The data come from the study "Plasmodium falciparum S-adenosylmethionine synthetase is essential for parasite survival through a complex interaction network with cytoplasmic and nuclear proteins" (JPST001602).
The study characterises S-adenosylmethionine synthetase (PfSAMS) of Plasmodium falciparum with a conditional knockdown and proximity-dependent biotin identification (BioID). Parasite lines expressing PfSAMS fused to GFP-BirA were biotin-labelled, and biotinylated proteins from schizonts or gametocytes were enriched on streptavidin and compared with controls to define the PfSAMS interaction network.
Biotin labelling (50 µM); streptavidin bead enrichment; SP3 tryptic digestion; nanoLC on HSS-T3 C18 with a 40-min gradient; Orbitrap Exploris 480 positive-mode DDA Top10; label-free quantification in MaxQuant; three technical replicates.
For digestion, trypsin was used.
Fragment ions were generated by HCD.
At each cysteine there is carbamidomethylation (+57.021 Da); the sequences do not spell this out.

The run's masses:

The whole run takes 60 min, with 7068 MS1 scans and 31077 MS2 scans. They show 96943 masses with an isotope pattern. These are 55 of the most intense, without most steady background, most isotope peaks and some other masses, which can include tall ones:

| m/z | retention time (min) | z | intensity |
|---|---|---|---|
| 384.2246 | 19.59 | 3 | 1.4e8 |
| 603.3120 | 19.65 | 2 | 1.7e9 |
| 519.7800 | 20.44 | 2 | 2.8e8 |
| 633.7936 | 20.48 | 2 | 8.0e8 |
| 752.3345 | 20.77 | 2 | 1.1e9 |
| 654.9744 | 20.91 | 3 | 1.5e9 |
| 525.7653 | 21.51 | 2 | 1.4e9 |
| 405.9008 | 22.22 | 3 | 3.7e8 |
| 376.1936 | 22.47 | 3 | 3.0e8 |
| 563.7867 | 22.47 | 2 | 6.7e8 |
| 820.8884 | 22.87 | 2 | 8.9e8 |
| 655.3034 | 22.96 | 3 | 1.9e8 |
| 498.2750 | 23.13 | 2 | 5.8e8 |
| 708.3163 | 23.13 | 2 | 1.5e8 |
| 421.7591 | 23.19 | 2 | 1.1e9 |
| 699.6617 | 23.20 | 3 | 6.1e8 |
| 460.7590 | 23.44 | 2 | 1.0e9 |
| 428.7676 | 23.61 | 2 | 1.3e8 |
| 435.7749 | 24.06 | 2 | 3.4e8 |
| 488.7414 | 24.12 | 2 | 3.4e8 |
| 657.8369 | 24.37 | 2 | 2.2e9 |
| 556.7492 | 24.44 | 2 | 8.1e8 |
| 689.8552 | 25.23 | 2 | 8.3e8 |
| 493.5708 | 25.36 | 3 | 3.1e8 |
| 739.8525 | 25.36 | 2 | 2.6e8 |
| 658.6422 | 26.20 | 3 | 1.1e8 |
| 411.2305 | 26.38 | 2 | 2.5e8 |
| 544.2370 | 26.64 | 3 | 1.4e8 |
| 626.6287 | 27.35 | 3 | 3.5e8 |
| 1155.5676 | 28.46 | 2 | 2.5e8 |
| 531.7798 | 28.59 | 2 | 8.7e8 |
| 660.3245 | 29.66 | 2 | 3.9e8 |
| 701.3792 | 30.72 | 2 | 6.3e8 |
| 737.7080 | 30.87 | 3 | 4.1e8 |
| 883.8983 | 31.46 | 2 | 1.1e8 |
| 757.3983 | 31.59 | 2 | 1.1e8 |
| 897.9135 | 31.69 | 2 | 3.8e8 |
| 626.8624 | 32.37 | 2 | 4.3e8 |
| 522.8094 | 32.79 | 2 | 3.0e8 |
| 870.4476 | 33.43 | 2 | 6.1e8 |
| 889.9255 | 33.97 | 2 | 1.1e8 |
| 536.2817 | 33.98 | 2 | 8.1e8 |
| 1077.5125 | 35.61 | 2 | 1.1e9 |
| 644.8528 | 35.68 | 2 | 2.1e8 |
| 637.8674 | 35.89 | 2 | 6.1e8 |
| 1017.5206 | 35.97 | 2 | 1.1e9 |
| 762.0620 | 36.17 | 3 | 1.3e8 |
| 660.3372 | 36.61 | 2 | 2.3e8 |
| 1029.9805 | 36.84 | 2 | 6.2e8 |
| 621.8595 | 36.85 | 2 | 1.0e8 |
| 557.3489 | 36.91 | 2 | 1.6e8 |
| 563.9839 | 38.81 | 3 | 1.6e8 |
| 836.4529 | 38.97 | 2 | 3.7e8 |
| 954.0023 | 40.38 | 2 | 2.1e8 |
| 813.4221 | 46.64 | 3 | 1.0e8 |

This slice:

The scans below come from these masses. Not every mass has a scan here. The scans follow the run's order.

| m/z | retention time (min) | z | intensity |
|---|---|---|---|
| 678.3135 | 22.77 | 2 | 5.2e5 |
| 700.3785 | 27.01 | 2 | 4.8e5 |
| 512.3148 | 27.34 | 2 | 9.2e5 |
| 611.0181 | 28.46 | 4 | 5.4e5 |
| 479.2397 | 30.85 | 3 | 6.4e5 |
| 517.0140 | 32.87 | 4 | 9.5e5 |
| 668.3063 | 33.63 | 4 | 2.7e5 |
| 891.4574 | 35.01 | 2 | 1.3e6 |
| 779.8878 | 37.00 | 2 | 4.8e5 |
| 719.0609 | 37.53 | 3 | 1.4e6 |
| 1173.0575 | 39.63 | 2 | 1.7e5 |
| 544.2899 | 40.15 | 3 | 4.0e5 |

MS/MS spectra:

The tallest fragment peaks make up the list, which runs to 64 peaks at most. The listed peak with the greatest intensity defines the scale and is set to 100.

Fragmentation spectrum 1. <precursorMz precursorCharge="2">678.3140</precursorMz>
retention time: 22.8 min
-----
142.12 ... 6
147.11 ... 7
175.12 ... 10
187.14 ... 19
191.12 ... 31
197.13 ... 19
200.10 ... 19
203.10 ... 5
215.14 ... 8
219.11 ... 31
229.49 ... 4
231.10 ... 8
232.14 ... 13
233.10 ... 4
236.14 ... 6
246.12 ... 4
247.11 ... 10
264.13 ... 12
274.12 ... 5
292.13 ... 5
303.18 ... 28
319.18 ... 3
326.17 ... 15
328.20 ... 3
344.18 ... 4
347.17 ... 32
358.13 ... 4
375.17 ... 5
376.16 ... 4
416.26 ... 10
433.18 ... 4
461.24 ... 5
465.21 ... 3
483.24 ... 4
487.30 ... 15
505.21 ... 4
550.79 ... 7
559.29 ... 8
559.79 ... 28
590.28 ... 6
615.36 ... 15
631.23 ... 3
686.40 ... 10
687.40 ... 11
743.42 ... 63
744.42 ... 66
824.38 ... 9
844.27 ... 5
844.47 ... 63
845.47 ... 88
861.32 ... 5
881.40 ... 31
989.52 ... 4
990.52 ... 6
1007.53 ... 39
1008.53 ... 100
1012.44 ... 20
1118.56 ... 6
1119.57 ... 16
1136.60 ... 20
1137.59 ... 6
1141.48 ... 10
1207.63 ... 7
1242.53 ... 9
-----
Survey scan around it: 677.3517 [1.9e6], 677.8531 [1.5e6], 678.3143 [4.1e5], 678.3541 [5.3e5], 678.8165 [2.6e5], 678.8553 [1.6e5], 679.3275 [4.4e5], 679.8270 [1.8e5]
Best match: ITEMGFSEDQAK (confidence 99%)
Peaks accounted for: 147.11: y1 +K; 461.24: y4 +DQA; 590.28: y5 +E; 824.38: y7 +FS; 881.40: y8 +G; 1012.44: y9 +M; 1141.48: y10 +E; 1242.53: y11 +T; 215.14: b2 +IT; 344.18: b3 +E; 197.13: b2-H2O; 326.17: b3-H2O; 187.14: a2
Probably co-isolated: FAQYTGAQAIAGR, 2+, precursor 677.35. Ions: 175.12: y1; 219.11: b2; 232.14: y2; 303.18: y3; 347.17: b3; 416.26: y4; 487.30: y5; 615.36: y6; 686.40: y7; 743.42: y8; 844.47: y9; 1007.53: y10

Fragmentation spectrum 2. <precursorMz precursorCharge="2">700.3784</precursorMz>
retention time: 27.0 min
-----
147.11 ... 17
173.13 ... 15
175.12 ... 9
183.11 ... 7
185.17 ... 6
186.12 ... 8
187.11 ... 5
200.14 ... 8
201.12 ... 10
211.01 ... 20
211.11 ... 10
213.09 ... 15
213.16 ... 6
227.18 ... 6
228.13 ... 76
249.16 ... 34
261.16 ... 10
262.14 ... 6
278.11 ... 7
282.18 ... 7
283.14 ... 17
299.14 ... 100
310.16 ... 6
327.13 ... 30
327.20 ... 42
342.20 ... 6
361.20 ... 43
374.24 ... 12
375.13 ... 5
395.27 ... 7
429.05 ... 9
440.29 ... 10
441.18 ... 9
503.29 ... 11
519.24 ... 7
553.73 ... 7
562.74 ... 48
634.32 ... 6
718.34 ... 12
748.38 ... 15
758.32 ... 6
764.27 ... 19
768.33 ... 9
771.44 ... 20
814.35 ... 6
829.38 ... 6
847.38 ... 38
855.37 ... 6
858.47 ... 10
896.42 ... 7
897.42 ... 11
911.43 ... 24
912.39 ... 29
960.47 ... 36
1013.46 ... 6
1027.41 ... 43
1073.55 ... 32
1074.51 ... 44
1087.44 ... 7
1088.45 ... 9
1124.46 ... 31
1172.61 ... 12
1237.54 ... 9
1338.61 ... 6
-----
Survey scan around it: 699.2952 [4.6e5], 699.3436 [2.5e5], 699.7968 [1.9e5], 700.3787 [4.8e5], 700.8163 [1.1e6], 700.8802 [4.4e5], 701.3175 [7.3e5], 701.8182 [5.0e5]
Best match: INVLIEAQNEEK (confidence 99%)
Peaks accounted for: 147.11: y1 +K; 519.24: y4 +NEE; 718.34: y6 +AQ; 847.38: y7 +E; 960.47: y8 +I; 1073.55: y9 +L; 228.13: b2 +IN; 327.20: b3 +V; 440.29: b4 +L; 829.38: y7-H2O; 211.11: b2-NH3; 200.14: a2

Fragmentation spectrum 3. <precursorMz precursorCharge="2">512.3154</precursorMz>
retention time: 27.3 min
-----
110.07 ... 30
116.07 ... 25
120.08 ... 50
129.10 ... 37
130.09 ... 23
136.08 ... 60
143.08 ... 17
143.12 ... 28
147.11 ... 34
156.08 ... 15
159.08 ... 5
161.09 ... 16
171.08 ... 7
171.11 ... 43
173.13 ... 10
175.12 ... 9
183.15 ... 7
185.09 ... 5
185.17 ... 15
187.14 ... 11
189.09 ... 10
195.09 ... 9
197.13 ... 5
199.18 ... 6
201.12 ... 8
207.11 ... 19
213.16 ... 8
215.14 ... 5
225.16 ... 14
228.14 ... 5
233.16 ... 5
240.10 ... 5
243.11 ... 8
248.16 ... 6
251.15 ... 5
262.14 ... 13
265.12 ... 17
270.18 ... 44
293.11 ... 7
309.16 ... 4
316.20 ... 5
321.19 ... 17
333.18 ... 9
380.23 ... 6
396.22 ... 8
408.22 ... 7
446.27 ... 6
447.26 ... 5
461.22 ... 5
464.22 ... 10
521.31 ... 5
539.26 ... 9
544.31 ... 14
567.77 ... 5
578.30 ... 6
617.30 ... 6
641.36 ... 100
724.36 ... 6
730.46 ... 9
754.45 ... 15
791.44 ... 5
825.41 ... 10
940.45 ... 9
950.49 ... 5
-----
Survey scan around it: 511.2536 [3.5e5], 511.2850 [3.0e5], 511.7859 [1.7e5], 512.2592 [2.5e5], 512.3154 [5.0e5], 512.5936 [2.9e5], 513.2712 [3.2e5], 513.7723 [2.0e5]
Best match: GLVLPPNVSK (confidence 99%)
Peaks accounted for: 147.11: y1 +K; 447.26: y4 +NVS; 544.31: y5 +P; 641.36: y6 +P; 321.19: y6 2+; 754.45: y7 +L; 171.11: b2 +GL; 270.18: b3 +V; 129.10: y1-H2O; 130.09: y1-NH3; 143.12: a2; 309.16: int. PPN; 408.22: int. PPNV

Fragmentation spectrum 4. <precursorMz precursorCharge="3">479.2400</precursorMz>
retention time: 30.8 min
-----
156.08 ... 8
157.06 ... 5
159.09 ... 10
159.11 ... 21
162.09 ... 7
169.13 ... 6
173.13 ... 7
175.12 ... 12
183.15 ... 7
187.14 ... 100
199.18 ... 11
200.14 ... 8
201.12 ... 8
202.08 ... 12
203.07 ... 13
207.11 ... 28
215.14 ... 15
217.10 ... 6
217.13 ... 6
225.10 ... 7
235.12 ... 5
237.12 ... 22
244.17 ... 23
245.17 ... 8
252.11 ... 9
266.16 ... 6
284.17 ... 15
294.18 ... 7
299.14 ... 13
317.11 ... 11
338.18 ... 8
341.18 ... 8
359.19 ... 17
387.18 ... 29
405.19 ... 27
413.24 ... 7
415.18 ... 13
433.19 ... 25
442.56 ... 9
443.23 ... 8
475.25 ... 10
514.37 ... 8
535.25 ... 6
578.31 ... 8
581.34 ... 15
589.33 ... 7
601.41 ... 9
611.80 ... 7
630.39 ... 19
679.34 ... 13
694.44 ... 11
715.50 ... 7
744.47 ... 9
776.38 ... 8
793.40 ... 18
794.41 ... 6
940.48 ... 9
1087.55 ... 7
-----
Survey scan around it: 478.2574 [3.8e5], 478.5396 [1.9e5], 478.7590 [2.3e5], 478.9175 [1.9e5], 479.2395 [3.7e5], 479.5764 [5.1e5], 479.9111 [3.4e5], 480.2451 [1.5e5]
Best match: FSNFDMIHSLPK (confidence 90%)
Peaks accounted for: 244.17: y2 +PK; 581.34: y5 +HSL; 694.44: y6 +I; 413.24: y7 2+ +M; 940.48: y8 +D; 1087.55: y9 +F; 217.10: b2-H2O; 207.11: a2

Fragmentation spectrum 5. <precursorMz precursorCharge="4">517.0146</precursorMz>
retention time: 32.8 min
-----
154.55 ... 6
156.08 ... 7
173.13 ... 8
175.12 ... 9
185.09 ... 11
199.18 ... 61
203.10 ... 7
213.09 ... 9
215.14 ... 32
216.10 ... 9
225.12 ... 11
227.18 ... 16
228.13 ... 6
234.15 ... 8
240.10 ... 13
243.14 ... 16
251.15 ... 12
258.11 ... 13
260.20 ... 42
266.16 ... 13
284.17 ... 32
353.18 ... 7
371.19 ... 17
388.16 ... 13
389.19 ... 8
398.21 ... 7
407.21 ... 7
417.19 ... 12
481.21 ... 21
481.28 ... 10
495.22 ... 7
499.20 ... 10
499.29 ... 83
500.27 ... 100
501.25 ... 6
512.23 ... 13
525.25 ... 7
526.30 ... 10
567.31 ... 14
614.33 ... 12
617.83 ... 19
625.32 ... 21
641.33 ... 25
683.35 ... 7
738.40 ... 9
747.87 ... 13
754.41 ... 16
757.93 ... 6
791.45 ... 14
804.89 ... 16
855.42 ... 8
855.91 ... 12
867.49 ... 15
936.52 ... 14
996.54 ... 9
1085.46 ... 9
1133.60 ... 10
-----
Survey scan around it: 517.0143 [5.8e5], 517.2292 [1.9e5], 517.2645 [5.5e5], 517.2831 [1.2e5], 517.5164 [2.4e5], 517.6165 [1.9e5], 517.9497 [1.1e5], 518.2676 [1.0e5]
Best match: ILETNEMTHEILDEIHK (confidence 99%)
Peaks accounted for: 284.17: y2 +HK; 526.30: y4 +EI; 641.33: y5 +D; 754.41: y6 +L; 867.49: y7 +I; 996.54: y8 +E; 1133.60: y9 +H; 567.31: y9 2+; 617.83: y10 2+ +T; 683.35: y11 2+ +M; 747.87: y12 2+ +E; 804.89: y13 2+ +N; 855.42: y14 2+ +T; 227.18: b2 +IL; 266.16: y2-H2O; 199.18: a2; 495.22: int. DEIH; 499.20: int. EMTH

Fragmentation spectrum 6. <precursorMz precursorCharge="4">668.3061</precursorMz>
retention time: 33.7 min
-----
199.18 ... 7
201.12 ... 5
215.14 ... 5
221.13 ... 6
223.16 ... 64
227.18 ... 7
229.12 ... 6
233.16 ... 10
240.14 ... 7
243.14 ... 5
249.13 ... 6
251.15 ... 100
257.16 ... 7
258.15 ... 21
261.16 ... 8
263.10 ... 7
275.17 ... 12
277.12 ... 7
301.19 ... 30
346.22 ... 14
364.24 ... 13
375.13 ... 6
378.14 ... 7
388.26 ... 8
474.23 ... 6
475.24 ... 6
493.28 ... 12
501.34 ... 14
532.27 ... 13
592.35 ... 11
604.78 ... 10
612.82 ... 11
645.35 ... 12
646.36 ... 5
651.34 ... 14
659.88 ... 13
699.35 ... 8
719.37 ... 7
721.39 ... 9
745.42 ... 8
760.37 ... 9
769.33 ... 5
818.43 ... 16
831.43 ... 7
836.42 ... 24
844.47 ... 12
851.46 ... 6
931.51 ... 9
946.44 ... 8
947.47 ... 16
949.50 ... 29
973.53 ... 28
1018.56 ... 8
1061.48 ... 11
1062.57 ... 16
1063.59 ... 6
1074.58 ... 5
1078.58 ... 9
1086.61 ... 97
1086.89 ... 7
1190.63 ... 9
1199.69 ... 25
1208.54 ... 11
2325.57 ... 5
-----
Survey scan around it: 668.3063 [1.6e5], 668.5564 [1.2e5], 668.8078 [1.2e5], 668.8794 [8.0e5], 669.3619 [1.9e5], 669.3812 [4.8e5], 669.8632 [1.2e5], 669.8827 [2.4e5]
Best match: ESNKPISETFDDVFDDADIGYHR (confidence 90%)
Peaks accounted for: 475.24: y3 +YHR; 532.27: y4 +G; 645.35: y5 +I; 760.37: y6 +D; 831.43: y7 +A; 946.44: y8 +D; 1061.48: y9 +D; 1208.54: y10 +F; 604.78: y10 2+; 769.33: y13 2+ +DDV; 651.34: b6-H2O
Probably co-isolated: HLLEVEDLLQK, 2+, precursor 668.88. Ions: 251.15: b2; 275.17: y2; 364.24: b3; 388.26: y3; 493.28: b4; 501.34: y4; 592.35: b5; 721.39: b6; 745.42: y6; 836.42: b7; 949.50: b8; 973.53: y8; 1086.61: y9; 1199.69: y10

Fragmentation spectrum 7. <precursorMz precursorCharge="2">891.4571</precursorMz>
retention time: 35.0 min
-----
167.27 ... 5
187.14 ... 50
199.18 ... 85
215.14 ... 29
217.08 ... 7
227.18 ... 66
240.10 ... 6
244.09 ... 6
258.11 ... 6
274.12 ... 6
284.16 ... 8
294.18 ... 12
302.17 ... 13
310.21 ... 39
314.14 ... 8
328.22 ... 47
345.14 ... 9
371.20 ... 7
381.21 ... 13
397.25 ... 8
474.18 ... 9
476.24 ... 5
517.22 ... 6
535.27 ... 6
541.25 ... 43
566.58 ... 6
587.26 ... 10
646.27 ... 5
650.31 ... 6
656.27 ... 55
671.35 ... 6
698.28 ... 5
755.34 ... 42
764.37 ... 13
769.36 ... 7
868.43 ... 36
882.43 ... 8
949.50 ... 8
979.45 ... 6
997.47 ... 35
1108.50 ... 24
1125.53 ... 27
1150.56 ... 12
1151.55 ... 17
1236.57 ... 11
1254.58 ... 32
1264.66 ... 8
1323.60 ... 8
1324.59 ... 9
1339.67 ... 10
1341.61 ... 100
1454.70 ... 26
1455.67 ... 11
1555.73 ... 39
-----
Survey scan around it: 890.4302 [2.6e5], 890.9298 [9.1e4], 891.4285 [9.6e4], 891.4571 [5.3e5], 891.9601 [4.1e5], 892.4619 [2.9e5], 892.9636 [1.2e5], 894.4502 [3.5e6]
Best match: LITLSEQELVDCSFK (confidence 99%)
Peaks accounted for: 294.18: y2 +FK; 381.21: y3 +S; 541.25: y4 +C; 656.27: y5 +D; 755.34: y6 +V; 868.43: y7 +L; 997.47: y8 +E; 1125.53: y9 +Q; 1254.58: y10 +E; 1341.61: y11 +S; 1454.70: y12 +L; 1555.73: y13 +T; 227.18: b2 +LI; 328.22: b3 +T; 979.45: y8-H2O; 1108.50: y9-NH3; 1236.57: y10-H2O; 1323.60: y11-H2O; 1324.59: y11-NH3; 769.36: y13-H2O 2+; 310.21: b3-H2O; 199.18: a2; 187.14: int. IT-CO; 215.14: int. IT; 217.08: int. SE; 258.11: int. EQ; 284.16: int. TLS-H2O; 302.17: int. TLS; 345.14: int. SEQ; 474.18: int. SEQE

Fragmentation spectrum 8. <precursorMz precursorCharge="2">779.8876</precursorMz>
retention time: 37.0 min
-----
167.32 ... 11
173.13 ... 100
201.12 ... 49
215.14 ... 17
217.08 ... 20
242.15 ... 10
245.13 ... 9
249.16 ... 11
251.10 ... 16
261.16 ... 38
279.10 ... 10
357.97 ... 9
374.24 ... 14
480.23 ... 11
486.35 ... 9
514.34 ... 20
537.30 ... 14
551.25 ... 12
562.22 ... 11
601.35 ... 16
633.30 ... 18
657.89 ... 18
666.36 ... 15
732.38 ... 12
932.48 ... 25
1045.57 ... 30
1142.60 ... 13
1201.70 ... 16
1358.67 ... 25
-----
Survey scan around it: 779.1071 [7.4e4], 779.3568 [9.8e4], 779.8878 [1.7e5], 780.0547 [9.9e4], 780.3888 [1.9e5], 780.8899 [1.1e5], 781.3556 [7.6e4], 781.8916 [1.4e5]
Best match: SLTDTDFLEYINK (confidence 90%)
Peaks accounted for: 261.16: y2 +NK; 374.24: y3 +I; 537.30: y4 +Y; 666.36: y5 +E; 1142.60: y9; 1358.67: y11 +TD; 201.12: b2 +SL; 173.13: a2; 215.14: int. LT

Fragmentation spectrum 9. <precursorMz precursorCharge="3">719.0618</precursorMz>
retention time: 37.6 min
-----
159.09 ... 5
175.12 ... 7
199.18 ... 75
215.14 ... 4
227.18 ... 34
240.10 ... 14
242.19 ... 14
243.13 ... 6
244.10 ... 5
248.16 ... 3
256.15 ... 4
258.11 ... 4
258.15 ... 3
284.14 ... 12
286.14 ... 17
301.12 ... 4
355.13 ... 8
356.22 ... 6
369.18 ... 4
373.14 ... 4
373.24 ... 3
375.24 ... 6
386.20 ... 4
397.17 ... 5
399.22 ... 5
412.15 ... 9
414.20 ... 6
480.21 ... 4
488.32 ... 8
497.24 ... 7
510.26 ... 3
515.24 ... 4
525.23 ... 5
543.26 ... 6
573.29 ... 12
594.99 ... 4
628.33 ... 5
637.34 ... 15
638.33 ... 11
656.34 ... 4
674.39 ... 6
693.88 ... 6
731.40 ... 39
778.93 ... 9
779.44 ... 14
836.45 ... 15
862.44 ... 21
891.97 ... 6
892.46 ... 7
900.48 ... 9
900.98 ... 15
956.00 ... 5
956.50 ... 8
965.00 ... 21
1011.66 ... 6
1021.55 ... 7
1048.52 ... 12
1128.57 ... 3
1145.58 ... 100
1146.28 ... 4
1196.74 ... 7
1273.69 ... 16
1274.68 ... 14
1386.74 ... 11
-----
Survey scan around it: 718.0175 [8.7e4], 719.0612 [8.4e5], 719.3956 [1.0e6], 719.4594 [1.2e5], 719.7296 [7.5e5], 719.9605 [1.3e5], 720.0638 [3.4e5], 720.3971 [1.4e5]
Best match: LLEQDGIIKPWMGGEISLR (confidence 99%)
Peaks accounted for: 175.12: y1 +R; 375.24: y3 +SL; 488.32: y4 +I; 674.39: y6 +GE; 731.40: y7 +G; 862.44: y8 +M; 1048.52: y9 +W; 1145.58: y10 +P; 573.29: y10 2+; 1273.69: y11 +K; 637.34: y11 2+; 1386.74: y12 +I; 693.88: y12 2+; 778.93: y14 2+ +GI; 836.45: y15 2+ +D; 900.48: y16 2+ +Q; 965.00: y17 2+ +E; 1021.55: y18 2+ +L; 227.18: b2 +LL; 356.22: b3 +E; 656.34: b6 +QDG; 628.33: y11-H2O 2+; 891.97: y16-NH3 2+; 956.00: y17-H2O 2+; 956.50: y17-NH3 2+; 199.18: a2; 215.14: int. LE-CO; 240.10: int. EQ-H2O; 242.19: int. IK; 243.13: int. LE; 256.15: int. PW-CO; 258.11: int. EQ; 284.14: int. PW; 286.14: int. DGI; 301.12: int. QDG; 355.13: int. EQD-H2O; 373.14: int. EQD; 399.22: int. DGII; 414.20: int. QDGI; 159.09: imm(W); 779.44: y14 2+ M+1; 892.46: y16-NH3 2+ M+1; 900.98: y16 2+ M+1

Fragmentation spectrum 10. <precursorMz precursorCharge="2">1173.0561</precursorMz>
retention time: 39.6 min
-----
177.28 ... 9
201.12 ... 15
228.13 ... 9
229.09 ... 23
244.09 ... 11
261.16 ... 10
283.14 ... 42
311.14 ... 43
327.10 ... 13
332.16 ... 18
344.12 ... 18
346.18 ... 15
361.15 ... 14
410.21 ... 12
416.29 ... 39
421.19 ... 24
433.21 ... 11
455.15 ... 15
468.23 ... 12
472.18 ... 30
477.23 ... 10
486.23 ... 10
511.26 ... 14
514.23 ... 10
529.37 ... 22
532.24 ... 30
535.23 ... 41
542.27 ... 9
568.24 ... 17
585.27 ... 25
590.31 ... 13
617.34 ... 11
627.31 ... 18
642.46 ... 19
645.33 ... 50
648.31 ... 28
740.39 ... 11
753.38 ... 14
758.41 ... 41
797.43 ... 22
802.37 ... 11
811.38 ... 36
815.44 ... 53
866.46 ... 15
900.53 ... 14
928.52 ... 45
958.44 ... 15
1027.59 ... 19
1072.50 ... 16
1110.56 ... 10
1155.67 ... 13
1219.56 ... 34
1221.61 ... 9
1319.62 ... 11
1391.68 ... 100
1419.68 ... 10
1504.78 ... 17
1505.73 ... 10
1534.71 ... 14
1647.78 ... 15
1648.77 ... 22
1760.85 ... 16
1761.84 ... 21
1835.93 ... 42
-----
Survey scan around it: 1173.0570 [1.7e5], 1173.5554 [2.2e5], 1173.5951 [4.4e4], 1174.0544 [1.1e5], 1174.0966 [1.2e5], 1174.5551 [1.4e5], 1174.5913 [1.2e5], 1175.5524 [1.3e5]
Best match: NNDQLLNNTVFNFYLNCNK (confidence 99%)
Peaks accounted for: 261.16: y2 +NK; 421.19: y3 +C; 535.23: y4 +N; 648.31: y5 +L; 811.38: y6 +Y; 958.44: y7 +F; 1072.50: y8 +N; 1219.56: y9 +F; 1419.68: y11 +TV; 1647.78: y13 +NN; 1760.85: y14 +L; 229.09: b2 +NN; 344.12: b3 +D; 472.18: b4 +Q; 585.27: b5 +L; 1534.71: b13; 327.10: b3-NH3; 455.15: b4-NH3; 568.24: b5-NH3; 1761.84: y14 M+1
Probably co-isolated: YFVTPSFLPGQNELYINTDK, 2+, precursor 1173.59. Ions: 311.14: b2; 410.21: b3; 477.23: y4; 511.26: b4; 590.31: y5; 753.38: y6; 866.46: y7; 1504.78: y13; 1835.93: y16

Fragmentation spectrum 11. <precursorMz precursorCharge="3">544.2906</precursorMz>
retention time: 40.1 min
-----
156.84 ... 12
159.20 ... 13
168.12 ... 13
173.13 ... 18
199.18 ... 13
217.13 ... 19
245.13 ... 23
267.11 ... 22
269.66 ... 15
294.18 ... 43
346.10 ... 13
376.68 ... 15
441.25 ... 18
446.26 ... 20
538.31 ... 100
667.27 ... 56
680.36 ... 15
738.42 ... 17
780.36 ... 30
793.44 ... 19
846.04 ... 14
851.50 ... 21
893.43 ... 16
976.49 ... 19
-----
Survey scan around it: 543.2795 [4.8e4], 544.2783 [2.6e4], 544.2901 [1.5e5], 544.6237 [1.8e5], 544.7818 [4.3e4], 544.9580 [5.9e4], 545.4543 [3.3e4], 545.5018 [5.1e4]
Best match: N[Deamidated]GVEHEILTVPFFK (confidence 95%)
Peaks accounted for: 294.18: y2 +FK; 441.25: y3 +F; 538.31: y4 +P; 269.66: y4 2+; 738.42: y6 +TV; 851.50: y7 +L; 680.36: y11 2+; 667.27: b6; 780.36: b7 +I; 893.43: b8 +L; 976.49: b9-H2O; 217.13: int. PF-CO; 245.13: int. PF

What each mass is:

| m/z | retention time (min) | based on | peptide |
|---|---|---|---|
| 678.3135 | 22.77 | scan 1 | ITEMGFSEDQAK |
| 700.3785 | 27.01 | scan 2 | INVLIEAQNEEK |
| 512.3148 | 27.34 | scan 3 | GLVLPPNVSK |
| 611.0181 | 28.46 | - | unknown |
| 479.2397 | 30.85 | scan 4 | FSNFDMIHSLPK |
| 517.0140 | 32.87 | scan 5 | ILETNEMTHEILDEIHK |
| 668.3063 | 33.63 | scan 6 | ESNKPISETFDDVFDDADIGYHR |
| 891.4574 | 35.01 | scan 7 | LITLSEQELVDCSFK |
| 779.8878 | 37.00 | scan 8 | SLTDTDFLEYINK |
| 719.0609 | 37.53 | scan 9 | LLEQDGIIKPWMGGEISLR |
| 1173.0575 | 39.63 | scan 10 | NNDQLLNNTVFNFYLNCNK |
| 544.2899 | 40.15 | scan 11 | N[Deamidated]GVEHEILTVPFFK |